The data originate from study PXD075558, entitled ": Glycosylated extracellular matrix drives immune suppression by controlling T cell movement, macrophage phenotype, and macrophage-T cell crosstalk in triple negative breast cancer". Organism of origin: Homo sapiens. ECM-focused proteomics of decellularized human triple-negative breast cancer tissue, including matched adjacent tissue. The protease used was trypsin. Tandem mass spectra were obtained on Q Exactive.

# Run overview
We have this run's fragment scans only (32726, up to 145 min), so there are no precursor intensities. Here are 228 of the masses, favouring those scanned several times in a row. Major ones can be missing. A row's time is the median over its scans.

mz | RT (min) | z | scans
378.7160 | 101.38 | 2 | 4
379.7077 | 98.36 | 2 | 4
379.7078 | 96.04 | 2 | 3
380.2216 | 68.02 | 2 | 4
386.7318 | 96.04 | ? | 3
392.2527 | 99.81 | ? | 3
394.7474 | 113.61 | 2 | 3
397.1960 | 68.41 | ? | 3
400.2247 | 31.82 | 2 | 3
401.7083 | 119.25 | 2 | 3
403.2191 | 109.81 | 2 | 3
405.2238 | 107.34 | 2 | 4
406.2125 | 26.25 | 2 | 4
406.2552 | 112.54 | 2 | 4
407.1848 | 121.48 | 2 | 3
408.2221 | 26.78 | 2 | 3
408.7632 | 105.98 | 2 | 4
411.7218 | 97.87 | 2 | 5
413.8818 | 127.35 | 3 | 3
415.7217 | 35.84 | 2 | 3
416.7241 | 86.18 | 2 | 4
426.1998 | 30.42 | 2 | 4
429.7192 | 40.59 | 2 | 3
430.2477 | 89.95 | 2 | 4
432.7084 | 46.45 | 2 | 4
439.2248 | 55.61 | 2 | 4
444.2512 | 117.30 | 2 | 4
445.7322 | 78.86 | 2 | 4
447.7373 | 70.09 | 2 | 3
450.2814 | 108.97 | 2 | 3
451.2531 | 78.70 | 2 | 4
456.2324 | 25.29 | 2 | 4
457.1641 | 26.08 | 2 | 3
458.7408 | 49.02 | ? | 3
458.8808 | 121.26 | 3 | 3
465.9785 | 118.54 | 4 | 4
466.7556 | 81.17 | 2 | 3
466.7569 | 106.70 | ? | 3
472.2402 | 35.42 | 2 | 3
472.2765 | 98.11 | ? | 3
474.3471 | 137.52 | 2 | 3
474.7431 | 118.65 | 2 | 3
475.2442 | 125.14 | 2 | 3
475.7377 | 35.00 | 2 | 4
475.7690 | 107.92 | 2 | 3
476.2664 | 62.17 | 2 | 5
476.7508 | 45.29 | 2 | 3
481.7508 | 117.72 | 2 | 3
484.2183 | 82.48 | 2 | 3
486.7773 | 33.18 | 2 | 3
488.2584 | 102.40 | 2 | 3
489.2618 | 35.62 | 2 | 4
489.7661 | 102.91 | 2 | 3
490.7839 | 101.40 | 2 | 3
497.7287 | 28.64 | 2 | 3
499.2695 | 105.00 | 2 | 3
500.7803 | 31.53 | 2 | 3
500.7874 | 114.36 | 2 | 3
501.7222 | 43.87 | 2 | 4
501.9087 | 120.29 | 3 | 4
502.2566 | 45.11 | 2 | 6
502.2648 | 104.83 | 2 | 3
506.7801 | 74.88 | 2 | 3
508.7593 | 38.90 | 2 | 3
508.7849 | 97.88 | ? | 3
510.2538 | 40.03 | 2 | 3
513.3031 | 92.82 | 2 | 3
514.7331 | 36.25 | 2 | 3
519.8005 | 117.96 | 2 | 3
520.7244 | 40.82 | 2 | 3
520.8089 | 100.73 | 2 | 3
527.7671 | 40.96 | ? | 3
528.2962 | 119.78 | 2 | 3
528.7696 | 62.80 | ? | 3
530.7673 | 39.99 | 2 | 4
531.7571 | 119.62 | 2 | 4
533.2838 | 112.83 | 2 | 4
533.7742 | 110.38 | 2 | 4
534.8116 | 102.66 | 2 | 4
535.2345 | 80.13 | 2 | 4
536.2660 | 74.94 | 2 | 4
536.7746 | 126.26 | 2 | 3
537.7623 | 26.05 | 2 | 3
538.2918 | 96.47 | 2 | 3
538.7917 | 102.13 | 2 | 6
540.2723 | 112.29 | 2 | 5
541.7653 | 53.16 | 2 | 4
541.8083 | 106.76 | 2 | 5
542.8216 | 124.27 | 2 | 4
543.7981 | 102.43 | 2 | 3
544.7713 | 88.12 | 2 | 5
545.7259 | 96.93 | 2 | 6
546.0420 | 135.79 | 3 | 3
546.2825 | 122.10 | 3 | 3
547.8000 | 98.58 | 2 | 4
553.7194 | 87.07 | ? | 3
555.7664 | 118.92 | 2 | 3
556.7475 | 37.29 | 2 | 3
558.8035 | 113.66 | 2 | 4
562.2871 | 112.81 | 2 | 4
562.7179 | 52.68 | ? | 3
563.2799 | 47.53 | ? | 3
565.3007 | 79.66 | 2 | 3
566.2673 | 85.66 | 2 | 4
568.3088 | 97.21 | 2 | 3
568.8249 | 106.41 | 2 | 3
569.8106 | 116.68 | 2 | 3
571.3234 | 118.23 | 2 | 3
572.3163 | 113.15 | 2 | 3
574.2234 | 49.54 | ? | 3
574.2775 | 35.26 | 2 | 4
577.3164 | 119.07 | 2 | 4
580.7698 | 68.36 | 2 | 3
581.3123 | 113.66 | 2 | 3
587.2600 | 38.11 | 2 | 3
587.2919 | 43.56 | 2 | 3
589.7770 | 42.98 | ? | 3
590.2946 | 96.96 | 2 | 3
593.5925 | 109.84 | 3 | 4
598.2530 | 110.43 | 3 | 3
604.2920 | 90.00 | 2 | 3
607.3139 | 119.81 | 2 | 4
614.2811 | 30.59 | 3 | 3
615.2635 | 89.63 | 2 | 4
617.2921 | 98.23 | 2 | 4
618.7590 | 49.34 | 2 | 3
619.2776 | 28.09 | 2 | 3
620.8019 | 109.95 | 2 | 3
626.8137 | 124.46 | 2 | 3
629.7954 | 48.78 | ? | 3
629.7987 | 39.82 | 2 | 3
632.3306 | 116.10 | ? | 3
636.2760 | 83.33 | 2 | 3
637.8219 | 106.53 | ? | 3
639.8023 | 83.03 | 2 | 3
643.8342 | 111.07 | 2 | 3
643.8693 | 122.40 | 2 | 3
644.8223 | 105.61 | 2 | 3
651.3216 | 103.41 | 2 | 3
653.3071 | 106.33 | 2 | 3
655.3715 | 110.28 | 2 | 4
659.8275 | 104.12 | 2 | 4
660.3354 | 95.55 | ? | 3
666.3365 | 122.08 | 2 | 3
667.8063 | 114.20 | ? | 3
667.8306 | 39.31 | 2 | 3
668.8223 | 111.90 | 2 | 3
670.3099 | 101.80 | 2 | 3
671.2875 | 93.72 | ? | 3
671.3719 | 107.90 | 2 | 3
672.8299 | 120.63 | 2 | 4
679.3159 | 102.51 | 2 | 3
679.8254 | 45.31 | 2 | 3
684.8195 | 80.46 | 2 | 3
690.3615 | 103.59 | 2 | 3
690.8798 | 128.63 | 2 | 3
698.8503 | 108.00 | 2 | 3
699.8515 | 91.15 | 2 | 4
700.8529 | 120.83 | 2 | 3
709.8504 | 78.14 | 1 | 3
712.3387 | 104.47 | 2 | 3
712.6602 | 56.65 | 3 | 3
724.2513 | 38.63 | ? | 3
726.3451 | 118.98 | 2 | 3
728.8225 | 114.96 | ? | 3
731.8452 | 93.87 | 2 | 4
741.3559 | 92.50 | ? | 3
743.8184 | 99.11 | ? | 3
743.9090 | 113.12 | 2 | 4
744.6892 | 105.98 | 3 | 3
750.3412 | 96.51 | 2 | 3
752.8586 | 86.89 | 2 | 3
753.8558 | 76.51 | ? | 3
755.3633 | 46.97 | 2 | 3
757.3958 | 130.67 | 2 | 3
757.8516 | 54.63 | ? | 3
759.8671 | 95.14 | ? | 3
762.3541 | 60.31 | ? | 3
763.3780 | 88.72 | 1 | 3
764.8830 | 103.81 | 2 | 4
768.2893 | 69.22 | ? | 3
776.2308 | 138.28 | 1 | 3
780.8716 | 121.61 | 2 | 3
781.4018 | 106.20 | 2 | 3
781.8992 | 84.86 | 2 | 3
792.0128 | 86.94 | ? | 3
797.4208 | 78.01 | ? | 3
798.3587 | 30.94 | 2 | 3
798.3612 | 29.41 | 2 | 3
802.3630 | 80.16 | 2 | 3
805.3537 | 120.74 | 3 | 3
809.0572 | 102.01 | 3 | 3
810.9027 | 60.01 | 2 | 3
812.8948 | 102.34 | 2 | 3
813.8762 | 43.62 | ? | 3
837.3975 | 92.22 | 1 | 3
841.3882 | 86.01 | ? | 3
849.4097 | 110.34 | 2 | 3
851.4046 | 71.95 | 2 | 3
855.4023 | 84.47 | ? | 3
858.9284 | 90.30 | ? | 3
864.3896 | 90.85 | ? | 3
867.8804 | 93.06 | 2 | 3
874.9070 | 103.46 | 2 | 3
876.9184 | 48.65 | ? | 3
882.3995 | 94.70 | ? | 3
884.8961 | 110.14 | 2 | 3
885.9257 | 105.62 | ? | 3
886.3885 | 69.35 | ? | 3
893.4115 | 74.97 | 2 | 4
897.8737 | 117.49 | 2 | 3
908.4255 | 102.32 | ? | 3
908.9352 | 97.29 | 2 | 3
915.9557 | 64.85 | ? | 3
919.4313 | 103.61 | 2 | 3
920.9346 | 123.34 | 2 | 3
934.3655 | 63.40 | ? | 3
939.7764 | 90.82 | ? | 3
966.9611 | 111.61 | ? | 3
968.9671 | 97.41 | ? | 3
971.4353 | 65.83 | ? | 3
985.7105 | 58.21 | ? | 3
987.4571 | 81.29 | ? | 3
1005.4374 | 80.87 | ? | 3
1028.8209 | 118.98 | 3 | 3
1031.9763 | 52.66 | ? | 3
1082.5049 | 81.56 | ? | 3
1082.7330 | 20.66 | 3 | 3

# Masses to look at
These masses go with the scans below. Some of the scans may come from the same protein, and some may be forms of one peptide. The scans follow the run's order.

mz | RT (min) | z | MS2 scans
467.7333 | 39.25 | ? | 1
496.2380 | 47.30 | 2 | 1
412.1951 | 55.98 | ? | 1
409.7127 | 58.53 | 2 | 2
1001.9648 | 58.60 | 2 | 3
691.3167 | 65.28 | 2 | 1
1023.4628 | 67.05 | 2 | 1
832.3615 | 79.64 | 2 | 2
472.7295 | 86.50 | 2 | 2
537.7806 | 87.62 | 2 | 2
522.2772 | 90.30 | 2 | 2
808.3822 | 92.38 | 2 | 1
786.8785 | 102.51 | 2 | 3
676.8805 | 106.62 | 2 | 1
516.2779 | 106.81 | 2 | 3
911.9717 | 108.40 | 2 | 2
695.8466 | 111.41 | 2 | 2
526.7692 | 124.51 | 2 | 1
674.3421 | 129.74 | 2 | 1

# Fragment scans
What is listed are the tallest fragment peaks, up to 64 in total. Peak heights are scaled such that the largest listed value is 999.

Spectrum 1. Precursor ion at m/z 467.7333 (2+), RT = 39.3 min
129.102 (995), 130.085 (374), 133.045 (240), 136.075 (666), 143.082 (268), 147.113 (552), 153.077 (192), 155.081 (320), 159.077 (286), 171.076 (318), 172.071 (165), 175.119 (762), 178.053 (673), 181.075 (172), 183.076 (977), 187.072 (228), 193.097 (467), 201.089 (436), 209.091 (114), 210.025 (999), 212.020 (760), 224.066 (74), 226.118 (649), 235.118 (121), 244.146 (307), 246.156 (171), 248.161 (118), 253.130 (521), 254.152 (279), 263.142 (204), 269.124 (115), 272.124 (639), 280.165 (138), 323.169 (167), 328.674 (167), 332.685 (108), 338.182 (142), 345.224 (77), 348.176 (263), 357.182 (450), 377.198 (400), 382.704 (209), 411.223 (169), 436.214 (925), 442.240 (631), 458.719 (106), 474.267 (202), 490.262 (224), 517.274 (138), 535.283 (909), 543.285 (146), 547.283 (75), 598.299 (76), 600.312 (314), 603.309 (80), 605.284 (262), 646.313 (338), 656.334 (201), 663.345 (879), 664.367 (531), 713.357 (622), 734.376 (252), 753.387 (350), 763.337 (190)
First choice: [Acetyl]-SAAQVSSSR 99%
Annotated peaks: {"y1": 175.119, "y4": 436.214, "y5": 535.283, "y6": 663.345, "y7": 734.376, "b2": 201.089, "b3": 272.124, "y5-18": 517.274, "y6-17": 646.313, "y6-18^2": 323.169, "b2-18": 183.076}

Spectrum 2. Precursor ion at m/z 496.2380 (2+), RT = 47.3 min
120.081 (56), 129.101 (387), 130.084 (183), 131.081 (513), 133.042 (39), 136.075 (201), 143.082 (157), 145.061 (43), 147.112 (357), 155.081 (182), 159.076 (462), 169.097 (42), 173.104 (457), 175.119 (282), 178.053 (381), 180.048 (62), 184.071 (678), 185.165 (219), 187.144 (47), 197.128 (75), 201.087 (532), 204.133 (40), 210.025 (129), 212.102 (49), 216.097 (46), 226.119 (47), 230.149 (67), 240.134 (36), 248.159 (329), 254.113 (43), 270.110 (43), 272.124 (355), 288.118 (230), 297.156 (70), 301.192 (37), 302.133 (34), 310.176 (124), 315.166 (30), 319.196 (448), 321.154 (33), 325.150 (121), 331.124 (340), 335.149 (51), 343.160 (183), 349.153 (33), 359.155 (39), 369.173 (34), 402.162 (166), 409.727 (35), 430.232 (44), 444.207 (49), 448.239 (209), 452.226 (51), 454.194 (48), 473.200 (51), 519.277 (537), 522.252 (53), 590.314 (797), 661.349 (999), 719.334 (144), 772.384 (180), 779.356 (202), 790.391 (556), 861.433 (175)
First choice: [Carbamyl]-SAEAAAEATK 90%
Annotated peaks: {"y1": 147.112, "y2": 248.159, "y3": 319.196, "y4": 448.239, "y5": 519.277, "y6": 590.314, "y7": 661.349, "y8": 790.391, "y9": 861.433, "b3": 331.124, "b4": 402.162, "b5": 473.200, "y1-18": 129.101, "y1-17": 130.084, "y2-18": 230.149, "y4-18": 430.232, "y8-18": 772.384, "b2-18": 184.071, "internal AA": 143.082, "internal AE": 201.087, "internal AEA-18": 254.113, "internal AEA": 272.124, "internal EAT": 302.133, "internal AEAA": 343.160}

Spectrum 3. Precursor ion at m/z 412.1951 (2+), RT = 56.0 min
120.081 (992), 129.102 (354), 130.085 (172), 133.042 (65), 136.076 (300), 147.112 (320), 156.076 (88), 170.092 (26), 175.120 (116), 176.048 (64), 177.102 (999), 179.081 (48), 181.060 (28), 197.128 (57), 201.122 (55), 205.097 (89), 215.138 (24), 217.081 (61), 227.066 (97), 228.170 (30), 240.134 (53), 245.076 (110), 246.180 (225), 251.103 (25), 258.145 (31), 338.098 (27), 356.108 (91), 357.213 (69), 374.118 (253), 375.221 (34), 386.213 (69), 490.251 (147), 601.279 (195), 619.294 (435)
First choice: GFEDEVK 99%
Annotated peaks: {"y1": 147.112, "y2": 246.180, "y3": 375.221, "y4": 490.251, "y5": 619.294, "b2": 205.097, "y1-18": 129.102, "y1-17": 130.085, "y2-18": 228.170, "y3-18": 357.213, "y5-18": 601.279, "a2": 177.102, "internal ED-28": 217.081, "internal ED-18": 227.066, "internal ED": 245.076, "internal EDE-18": 356.108, "internal EDE": 374.118, "immonium F": 120.081}

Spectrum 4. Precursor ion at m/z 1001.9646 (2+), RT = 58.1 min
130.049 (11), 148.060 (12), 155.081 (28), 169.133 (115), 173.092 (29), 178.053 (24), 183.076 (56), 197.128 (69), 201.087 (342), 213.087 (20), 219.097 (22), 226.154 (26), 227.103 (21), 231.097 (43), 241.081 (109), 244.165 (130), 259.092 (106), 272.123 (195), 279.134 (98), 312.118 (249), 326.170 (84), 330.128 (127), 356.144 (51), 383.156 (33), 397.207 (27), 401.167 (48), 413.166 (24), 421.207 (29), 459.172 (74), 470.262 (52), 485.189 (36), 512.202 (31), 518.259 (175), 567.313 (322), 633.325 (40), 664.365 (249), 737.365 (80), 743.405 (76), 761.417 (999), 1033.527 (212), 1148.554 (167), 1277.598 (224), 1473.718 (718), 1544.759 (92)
First choice: EEAEAPVEDGSQPPPPEPK 99%
Annotated peaks: {"y2": 244.165, "y4": 470.262, "y5": 567.313, "y6": 664.365, "y7": 761.417, "y10": 1033.527, "y11": 1148.554, "y12": 1277.598, "y14": 1473.718, "y14^2": 737.365, "y15": 1544.759, "b2": 259.092, "b3": 330.128, "b4": 459.172, "y2-18": 226.154, "y7-18": 743.405, "b2-18": 241.081, "b3-18": 312.118, "b5-18": 512.202, "a2": 231.097, "internal PV-28": 169.133, "internal EA-28": 173.092, "internal EA-18": 183.076, "internal PV": 197.128, "internal EA": 201.087, "internal PE": 227.103, "internal AEA": 272.123, "internal PVE": 326.170, "internal EAPV": 397.207, "internal EAEA": 401.167, "internal PPPE": 421.207, "internal PPPPE": 518.259}

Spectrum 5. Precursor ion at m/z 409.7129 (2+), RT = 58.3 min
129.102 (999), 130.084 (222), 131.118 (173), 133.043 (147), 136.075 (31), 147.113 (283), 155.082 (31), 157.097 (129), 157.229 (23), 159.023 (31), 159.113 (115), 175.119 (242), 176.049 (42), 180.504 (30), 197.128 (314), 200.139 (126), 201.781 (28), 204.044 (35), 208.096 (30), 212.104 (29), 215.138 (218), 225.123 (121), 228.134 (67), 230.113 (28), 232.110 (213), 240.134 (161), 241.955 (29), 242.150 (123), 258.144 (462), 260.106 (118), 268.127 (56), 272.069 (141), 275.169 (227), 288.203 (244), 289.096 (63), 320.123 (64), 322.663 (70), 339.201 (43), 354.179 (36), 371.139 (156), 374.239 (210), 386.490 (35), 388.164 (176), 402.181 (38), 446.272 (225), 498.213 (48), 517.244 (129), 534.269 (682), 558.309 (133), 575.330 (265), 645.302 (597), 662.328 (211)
First choice: [Carbamyl]-LAC[Carbamidomethyl]GLGGK 90%
Annotated peaks: {"y1": 147.113, "y4": 374.239, "y7": 662.328, "b1": 157.097, "b2": 228.134, "b3": 388.164, "y1-17": 130.084, "y7-17": 645.302, "a1": 129.102, "a2": 200.139, "internal AC[Carbamidomethyl]G": 289.096, "internal AC[Carbamidomethyl]GL": 402.181, "immonium C(cam)": 133.043}

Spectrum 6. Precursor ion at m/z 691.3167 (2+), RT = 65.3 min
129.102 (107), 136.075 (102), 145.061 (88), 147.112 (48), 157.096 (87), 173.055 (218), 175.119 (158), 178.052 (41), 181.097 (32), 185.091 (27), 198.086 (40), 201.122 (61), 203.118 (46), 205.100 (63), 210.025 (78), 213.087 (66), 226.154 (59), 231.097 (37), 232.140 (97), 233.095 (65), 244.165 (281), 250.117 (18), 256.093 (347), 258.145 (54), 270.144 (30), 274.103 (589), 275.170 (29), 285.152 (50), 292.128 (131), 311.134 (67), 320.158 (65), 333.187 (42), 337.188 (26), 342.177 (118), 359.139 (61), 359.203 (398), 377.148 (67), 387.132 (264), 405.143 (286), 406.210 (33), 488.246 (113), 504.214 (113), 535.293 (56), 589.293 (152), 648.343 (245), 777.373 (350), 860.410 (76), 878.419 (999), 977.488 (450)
First choice: [Carbamyl]-ETMVTSTTEPSR 90%
Annotated peaks: {"y1": 175.119, "y3": 359.203, "y4": 488.246, "y5": 589.293, "y7": 777.373, "y8": 878.419, "y9": 977.488, "b1": 173.055, "b2": 274.103, "b3": 405.143, "b4": 504.214, "y3-17": 342.177, "y8-18": 860.410, "b2-18": 256.093, "b3-18": 387.132, "a1": 145.061, "a3": 377.148, "internal PS-28": 157.096, "internal PS": 185.091, "internal VT": 201.122, "internal TM-28": 205.100, "internal TE-18": 213.087, "internal TE": 231.097, "internal TM": 233.095}

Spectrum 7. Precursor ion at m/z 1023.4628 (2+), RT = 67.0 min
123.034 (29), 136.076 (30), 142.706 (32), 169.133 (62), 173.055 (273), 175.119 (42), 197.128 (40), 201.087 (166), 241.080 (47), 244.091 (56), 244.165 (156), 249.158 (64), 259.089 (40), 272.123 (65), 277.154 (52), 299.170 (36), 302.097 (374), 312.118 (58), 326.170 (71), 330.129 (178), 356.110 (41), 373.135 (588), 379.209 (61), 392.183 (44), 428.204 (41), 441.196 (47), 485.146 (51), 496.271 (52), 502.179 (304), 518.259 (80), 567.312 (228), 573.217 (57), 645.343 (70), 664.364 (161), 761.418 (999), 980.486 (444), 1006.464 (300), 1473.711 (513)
Against scan 4, the neutral mass is about 43.00 Da heavier. The peaks in common include that scan's y2, y5, y6, y7 and y14. Moved by the same mass: that scan's b2 to 302.097, b3 to 373.135, b4 to 502.179.
First choice: [Carbamyl]-EEAEAPVEDGSQPPPPEPK 90%
Annotated peaks: {"y2": 244.165, "y5": 567.312, "y6": 664.364, "y7": 761.418, "y14": 1473.711, "b1": 173.055, "b2": 302.097, "b3": 373.135, "b4": 502.179, "b5": 573.217, "internal PV-28": 169.133, "internal PV": 197.128, "internal EA": 201.087, "internal AEA": 272.123, "internal EAE-18": 312.118, "internal PVE": 326.170, "internal EAE": 330.129, "internal PVED": 441.196, "internal PPPPE": 518.259}

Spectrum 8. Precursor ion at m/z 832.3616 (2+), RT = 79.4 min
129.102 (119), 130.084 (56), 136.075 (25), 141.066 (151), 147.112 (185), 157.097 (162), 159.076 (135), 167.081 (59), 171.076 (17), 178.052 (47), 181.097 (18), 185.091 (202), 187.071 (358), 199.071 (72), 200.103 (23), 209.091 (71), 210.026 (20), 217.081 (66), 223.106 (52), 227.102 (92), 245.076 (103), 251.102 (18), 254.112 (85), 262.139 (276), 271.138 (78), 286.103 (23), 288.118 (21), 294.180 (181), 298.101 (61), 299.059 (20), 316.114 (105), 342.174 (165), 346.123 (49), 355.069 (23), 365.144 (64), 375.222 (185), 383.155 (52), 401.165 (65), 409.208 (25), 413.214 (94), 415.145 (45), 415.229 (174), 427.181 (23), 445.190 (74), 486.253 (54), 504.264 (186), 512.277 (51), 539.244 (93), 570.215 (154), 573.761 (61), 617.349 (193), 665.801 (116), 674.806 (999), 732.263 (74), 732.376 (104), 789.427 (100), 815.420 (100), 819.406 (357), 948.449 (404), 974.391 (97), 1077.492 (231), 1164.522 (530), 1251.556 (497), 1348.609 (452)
First choice: ADEPSSEESDLEIDK 99%
Annotated peaks: {"y1": 147.112, "y2": 262.139, "y3": 375.222, "y4": 504.264, "y5": 617.349, "y6": 732.376, "y7": 819.406, "y8": 948.449, "y9": 1077.492, "y9^2": 539.244, "y10": 1164.522, "y11": 1251.556, "y12": 1348.609, "y12^2": 674.806, "b2": 187.071, "b3": 316.114, "y1-18": 129.102, "y1-17": 130.084, "y4-18": 486.253, "y10-18^2": 573.761, "y12-18^2": 665.801, "b3-18": 298.101, "a2": 159.076, "a3": 288.118, "internal PS-28": 157.097, "internal PS-18": 167.081, "internal PS": 185.091, "internal SE-18": 199.071, "internal EP-18": 209.091, "internal SE": 217.081, "internal EP": 227.102, "internal DE": 245.076, "internal SEE": 346.123, "internal EPSS": 401.165, "internal ESDL": 445.190}

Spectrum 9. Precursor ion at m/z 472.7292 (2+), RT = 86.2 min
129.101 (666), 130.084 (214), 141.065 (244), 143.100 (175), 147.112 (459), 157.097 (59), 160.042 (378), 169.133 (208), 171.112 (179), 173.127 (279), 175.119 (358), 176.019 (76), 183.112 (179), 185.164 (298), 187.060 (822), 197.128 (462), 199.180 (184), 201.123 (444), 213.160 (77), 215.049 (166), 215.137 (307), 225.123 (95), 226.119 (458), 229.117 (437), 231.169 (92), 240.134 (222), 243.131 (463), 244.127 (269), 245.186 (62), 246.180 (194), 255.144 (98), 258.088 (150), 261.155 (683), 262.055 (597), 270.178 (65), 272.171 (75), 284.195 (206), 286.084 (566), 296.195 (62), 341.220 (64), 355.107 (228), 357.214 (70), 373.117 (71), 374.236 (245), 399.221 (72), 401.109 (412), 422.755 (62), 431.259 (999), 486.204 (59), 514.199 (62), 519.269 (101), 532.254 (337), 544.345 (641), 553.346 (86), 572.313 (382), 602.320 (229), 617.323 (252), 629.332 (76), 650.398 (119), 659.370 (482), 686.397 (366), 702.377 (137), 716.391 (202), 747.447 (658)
First choice: C[Pyro-carbamidomethyl]AADLGLNK 75%
Annotated peaks: {"y1": 147.112, "y2": 261.155, "y3": 374.236, "y4": 431.259, "y5": 544.345, "y6": 659.370, "b2": 215.049, "b3": 286.084, "b4": 401.109, "b5": 514.199, "y1-18": 129.101, "y1-17": 130.084, "y2-17": 244.127, "y3-17": 357.214, "a3": 258.088, "a4": 373.117, "internal LGL": 284.195, "internal DLGL": 399.221}

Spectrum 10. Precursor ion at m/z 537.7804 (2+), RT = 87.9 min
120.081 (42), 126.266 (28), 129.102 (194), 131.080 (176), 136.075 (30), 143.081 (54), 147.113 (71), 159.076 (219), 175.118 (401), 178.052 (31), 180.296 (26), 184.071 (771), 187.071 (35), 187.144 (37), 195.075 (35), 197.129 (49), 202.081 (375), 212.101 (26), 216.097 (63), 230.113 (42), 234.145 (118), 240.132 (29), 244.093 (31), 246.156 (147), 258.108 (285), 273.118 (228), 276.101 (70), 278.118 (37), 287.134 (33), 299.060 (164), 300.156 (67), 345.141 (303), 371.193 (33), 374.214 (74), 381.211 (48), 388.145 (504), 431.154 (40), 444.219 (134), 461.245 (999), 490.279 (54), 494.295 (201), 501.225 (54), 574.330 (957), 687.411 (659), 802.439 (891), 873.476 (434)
First choice: [Carbamyl]-SAADLISQAR 90%
Annotated peaks: {"y1": 175.118, "y2": 246.156, "y3": 374.214, "y4": 461.245, "y5": 574.330, "y6": 687.411, "y7": 802.439, "y8": 873.476, "b2": 202.081, "b3": 273.118, "b4": 388.145, "b5": 501.225, "y4-17": 444.219, "b2-18": 184.071, "internal AA": 143.081, "internal AD-28": 159.076, "internal AD": 187.071, "internal SQ": 216.097, "internal AAD": 258.108, "internal SQA": 287.134, "internal ADL": 300.156, "internal AADL": 371.193}

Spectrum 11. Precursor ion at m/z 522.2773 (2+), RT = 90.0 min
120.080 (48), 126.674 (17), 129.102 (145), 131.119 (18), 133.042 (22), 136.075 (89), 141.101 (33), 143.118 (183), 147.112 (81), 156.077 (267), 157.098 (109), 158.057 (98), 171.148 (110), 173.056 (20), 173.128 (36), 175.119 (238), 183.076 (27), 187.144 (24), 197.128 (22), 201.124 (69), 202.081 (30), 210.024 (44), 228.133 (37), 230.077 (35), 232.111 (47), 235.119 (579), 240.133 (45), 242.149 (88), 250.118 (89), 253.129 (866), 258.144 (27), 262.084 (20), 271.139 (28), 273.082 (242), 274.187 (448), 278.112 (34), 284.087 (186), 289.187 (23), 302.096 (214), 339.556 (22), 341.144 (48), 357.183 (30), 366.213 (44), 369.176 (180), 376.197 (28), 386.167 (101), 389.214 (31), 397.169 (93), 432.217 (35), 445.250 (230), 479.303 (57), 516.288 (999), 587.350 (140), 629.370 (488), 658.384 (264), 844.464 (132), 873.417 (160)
First choice: [Carbamyl]-NDLAVVDVR 90%
Annotated peaks: {"y1": 175.119, "y2": 274.187, "y3": 389.214, "y5": 587.350, "y6": 658.384, "b1": 158.057, "b2": 273.082, "b3": 386.167}

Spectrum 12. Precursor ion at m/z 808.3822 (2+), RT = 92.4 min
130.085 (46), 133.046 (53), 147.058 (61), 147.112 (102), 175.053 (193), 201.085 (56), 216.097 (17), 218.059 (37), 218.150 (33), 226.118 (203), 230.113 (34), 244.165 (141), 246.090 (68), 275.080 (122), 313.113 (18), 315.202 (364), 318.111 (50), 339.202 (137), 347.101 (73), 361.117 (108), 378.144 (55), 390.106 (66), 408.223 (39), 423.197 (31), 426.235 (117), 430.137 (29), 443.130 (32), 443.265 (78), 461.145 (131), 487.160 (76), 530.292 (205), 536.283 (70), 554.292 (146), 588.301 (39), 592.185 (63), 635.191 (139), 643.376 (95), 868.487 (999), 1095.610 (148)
First choice: [Carbamyl]-MADC[Carbamidomethyl]GGLPQISQPAK 90%
Annotated peaks: {"y1": 147.112, "y2": 218.150, "y3": 315.202, "y4": 443.265, "y5": 530.292, "y6": 643.376, "y8": 868.487, "y11": 1095.610, "b1": 175.053, "b2": 246.090, "b3": 361.117, "b6": 635.191, "y1-17": 130.085, "y4-17": 426.235, "a1": 147.058, "internal SQ": 216.097, "internal C[Carbamidomethyl]G": 218.059, "internal PQ": 226.118, "internal C[Carbamidomethyl]GG": 275.080, "internal LPQ": 339.202, "internal ADC[Carbamidomethyl]": 347.101, "internal DC[Carbamidomethyl]GG": 390.106, "internal PQISQ": 554.292}

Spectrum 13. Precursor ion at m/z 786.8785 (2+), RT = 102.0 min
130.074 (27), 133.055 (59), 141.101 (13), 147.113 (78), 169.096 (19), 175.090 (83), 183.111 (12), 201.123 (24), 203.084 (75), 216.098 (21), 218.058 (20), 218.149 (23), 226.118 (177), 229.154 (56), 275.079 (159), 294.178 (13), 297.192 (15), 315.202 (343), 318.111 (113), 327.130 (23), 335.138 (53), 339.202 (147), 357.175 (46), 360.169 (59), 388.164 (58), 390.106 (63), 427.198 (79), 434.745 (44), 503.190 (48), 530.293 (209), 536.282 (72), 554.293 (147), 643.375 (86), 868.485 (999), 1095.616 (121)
Against scan 12, this peptide measures about 43.01 Da lighter. The peaks in common include scan 12's y1, y2, y3, y5, y6, y8 and y11. Moved by the same mass: that scan's b2 to 203.084, b3 to 318.111.
First choice: MADC[Carbamidomethyl]GGLPQISQPAK 99%
Annotated peaks: {"y1": 147.113, "y2": 218.149, "y3": 315.202, "y5": 530.293, "y6": 643.375, "y8": 868.485, "y8^2": 434.745, "y11": 1095.616, "b2": 203.084, "b3": 318.111, "y2-17": 201.123, "y3-18": 297.192, "a2": 175.090, "internal PA-28": 141.101, "internal PA": 169.096, "internal SQ": 216.098, "internal C[Carbamidomethyl]G": 218.058, "internal PQ": 226.118, "internal C[Carbamidomethyl]GG": 275.079, "internal LPQ": 339.202, "internal C[Carbamidomethyl]GGL": 388.164, "internal DC[Carbamidomethyl]GG": 390.106, "internal PQISQ": 554.293}

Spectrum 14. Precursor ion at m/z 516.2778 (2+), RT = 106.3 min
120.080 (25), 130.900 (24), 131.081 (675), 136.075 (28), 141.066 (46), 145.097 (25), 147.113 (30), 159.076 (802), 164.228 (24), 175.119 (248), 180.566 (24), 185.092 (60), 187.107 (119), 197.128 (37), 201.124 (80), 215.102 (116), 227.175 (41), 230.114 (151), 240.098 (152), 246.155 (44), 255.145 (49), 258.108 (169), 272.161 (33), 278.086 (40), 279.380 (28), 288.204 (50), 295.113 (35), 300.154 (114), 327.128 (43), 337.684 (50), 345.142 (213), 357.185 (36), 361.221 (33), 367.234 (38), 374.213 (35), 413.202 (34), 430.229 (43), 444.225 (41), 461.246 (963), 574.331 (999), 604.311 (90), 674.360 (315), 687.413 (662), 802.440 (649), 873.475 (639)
Compared with scan 10, the neutral mass is about 43.01 Da lighter. Recurring here: that scan's y1, y2, y3, y4, y5, y6, y7 and y8. Shifted by that mass: that scan's b2 to 159.076, b3 to 230.114, b4 to 345.142.
First choice: SAADLISQAR 99%
Annotated peaks: {"y1": 175.119, "y2": 246.155, "y3": 374.213, "y4": 461.246, "y5": 574.331, "y6": 687.413, "y7": 802.440, "y8": 873.475, "b2": 159.076, "b3": 230.114, "b4": 345.142, "y3-17": 357.185, "b2-18": 141.066, "b4-18": 327.128, "a2": 131.081, "internal IS": 201.124, "internal LI": 227.175, "internal AAD": 258.108, "internal ADL": 300.154}

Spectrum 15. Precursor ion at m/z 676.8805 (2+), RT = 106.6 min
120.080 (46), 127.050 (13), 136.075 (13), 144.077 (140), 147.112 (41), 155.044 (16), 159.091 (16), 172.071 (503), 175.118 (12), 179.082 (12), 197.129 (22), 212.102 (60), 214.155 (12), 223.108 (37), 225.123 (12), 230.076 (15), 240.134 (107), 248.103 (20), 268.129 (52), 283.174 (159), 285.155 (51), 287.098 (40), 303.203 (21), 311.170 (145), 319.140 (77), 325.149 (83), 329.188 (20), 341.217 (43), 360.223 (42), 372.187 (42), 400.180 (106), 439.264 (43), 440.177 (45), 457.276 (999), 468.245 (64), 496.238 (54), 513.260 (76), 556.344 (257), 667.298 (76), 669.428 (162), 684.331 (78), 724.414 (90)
First choice: [Carbamyl]-QIGDNLIVPGGVK 85%
Annotated peaks: {"y1": 147.112, "y3": 303.203, "y4": 360.223, "y5": 457.276, "y6": 556.344, "y7": 669.428, "b1": 172.071, "b2": 285.155, "b6": 684.331, "b2-17": 268.129, "b3-17": 325.149, "b4-17": 440.177, "b6-17": 667.298, "a1": 144.077, "internal VP": 197.129, "internal PGG": 212.102, "internal DN": 230.076, "internal GDN": 287.098, "internal VPGG": 311.170, "internal NLI": 341.217, "internal IGDN": 400.180}

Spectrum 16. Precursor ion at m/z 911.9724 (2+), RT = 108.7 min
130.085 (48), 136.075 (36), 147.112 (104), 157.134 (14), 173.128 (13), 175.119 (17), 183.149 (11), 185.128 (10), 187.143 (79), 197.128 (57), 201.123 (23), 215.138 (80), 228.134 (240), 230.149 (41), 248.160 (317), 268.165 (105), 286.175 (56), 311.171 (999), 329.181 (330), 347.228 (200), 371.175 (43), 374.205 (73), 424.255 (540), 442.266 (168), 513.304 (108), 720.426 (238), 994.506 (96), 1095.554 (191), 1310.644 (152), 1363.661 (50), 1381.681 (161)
First choice: [Carbamyl]-AITIASQTNC[Carbamidomethyl]PLYVTK 85%
Annotated peaks: {"y1": 147.112, "y2": 248.160, "y3": 347.228, "y6": 720.426, "y8": 994.506, "y9": 1095.554, "y11": 1310.644, "y12": 1381.681, "b2": 228.134, "b3": 329.181, "b4": 442.266, "b5": 513.304, "y1-17": 130.085, "y2-18": 230.149, "y12-18": 1363.661, "b3-18": 311.171, "b4-18": 424.255, "internal IA-28": 157.134, "internal VT-28": 173.128, "internal IA": 185.128, "internal IT-28": 187.143, "internal IT-18": 197.128, "internal VT": 201.123, "internal IT": 215.138, "internal TIA-18": 268.165, "internal TIA": 286.175, "internal C[Carbamidomethyl]PL": 371.175, "internal PLY": 374.205, "immonium Y": 136.075}

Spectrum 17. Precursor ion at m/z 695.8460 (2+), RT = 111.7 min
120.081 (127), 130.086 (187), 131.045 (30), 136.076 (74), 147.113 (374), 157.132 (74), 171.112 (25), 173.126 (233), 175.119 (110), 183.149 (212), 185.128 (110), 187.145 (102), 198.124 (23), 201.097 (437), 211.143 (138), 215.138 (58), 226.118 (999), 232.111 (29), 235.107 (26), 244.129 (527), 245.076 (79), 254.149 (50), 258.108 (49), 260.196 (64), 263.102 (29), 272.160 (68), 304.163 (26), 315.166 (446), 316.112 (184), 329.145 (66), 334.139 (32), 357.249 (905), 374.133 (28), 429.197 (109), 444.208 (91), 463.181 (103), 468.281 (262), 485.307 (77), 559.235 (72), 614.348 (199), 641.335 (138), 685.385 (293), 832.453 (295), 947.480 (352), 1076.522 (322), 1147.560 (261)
First choice: [Carbamyl]-SLAEDFAEQPIK 90%
Annotated peaks: {"y1": 147.113, "y2": 260.196, "y3": 357.249, "y4": 485.307, "y5": 614.348, "y6": 685.385, "y7": 832.453, "y8": 947.480, "y9": 1076.522, "y10": 1147.560, "b1": 131.045, "b2": 244.129, "b3": 315.166, "b4": 444.208, "b5": 559.235, "y1-17": 130.086, "y4-17": 468.281, "b2-18": 226.118, "internal LA-28": 157.132, "internal PI-28": 183.149, "internal LA": 185.128, "internal PI": 211.143, "internal DF-28": 235.107, "internal ED": 245.076, "internal EQ": 258.108, "internal DF": 263.102, "internal AED": 316.112, "internal AEQ": 329.145, "internal DFA": 334.139, "internal LAED": 429.197, "internal AEDF": 463.181, "immonium F": 120.081}

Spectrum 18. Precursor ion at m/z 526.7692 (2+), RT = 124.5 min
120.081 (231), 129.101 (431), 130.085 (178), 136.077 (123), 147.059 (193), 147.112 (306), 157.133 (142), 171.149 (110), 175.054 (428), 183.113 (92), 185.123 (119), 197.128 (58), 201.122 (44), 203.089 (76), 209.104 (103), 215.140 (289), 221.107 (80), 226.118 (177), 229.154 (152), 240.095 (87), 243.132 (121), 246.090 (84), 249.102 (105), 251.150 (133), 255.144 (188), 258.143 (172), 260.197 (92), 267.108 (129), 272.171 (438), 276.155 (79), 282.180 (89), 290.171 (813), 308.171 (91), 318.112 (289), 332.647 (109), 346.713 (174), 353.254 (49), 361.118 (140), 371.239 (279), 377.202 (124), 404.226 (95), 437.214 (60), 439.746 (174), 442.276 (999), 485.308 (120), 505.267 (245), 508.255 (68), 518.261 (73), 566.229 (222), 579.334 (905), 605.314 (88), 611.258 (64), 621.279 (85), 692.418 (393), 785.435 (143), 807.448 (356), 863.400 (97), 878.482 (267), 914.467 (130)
First choice: [Carbamyl]-MADLHAVPR 90%
Annotated peaks: {"y2": 272.171, "y3": 371.239, "y4": 442.276, "y5": 579.334, "y5^2": 290.171, "y6": 692.418, "y6^2": 346.713, "y7": 807.448, "y7^2": 404.226, "y8": 878.482, "y8^2": 439.746, "b1": 175.054, "b2": 246.090, "b3": 361.118, "b5": 611.258, "y2-17": 255.144, "b6-18^2": 332.647, "a1": 147.059, "internal VP": 197.128, "internal HA": 209.104, "internal LH": 251.150, "internal HAV": 308.171, "internal ADLH": 437.214}

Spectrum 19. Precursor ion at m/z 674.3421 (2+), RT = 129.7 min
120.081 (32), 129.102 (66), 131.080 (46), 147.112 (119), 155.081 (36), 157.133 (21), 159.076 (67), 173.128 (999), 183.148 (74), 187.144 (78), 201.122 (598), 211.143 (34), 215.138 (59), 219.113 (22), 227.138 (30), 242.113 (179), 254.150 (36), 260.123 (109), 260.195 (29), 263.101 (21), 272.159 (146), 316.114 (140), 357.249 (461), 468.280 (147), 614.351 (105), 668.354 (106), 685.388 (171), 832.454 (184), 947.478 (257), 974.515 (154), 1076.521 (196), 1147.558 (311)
Compared with scan 17, this peptide measures about 43.01 Da lighter. Shared peaks include scan 17's y2, y3, y5, y6, y7, y8, y9 and y10. Moved by the same mass: that scan's b2 to 201.122, b3 to 272.159.
First choice: SLAEDFAEQPIK 99%
Annotated peaks: {"y1": 147.112, "y2": 260.195, "y3": 357.249, "y5": 614.351, "y6": 685.388, "y7": 832.454, "y8": 947.478, "y9": 1076.521, "y10": 1147.558, "b2": 201.122, "b3": 272.159, "y1-18": 129.102, "y4-17": 468.280, "y6-17": 668.354, "b3-18": 254.150, "a2": 173.128, "internal PI-28": 183.148, "internal PI": 211.143, "internal FA": 219.113, "internal DF": 263.101, "internal AED": 316.114, "immonium F": 120.081}

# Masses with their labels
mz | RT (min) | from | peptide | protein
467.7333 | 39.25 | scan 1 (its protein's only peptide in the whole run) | [Acetyl]-SAAQVSSSR | IRF2BPL (rests on one peptide)
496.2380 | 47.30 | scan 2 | [Carbamyl]-SAEAAAEATK | TKFC
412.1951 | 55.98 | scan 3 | GFEDEVK | BZW1
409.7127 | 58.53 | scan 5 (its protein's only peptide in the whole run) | [Carbamyl]-LAC[Carbamidomethyl]GLGGK | RANBP6 (rests on one peptide)
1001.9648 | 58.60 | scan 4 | EEAEAPVEDGSQPPPPEPK | HYOU1
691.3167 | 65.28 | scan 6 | [Carbamyl]-ETMVTSTTEPSR | PRKCSH
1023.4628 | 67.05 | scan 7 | [Carbamyl]-EEAEAPVEDGSQPPPPEPK | HYOU1
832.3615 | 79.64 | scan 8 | ADEPSSEESDLEIDK | ST13 (or a close relative)
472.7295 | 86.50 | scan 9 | C[Pyro-carbamidomethyl]AADLGLNK (uncertain) | HINT1, if the peptide is right
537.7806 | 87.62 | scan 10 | [Carbamyl]-SAADLISQAR | DPYSL3
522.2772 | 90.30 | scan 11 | [Carbamyl]-NDLAVVDVR | NCL
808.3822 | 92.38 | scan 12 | [Carbamyl]-MADC[Carbamidomethyl]GGLPQISQPAK | NDRG1
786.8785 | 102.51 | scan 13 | MADC[Carbamidomethyl]GGLPQISQPAK | NDRG1
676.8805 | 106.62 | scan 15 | [Carbamyl]-QIGDNLIVPGGVK | DPYSL3
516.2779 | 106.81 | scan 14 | SAADLISQAR | DPYSL3
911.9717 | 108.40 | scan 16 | [Carbamyl]-AITIASQTNC[Carbamidomethyl]PLYVTK | DPYSL3
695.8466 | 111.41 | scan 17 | [Carbamyl]-SLAEDFAEQPIK | HYOU1
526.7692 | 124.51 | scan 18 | [Carbamyl]-MADLHAVPR | DPYSL3
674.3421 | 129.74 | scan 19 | SLAEDFAEQPIK | HYOU1

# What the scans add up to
- Scans 4, 7, 17 and 19: 2 peptides of Hypoxia up-regulated protein 1 (HYOU1, Q9Y4L1). These scans cover residues 159-170 and 624-642 of its 999 residues.
- Scans 10, 14, 15, 16 and 18: 4 peptides of Dihydropyrimidinase-related protein 3 (DPYSL3, Q14195). These scans cover residues 44-56, 239-254, 259-268 and 488-496 of its 570 residues.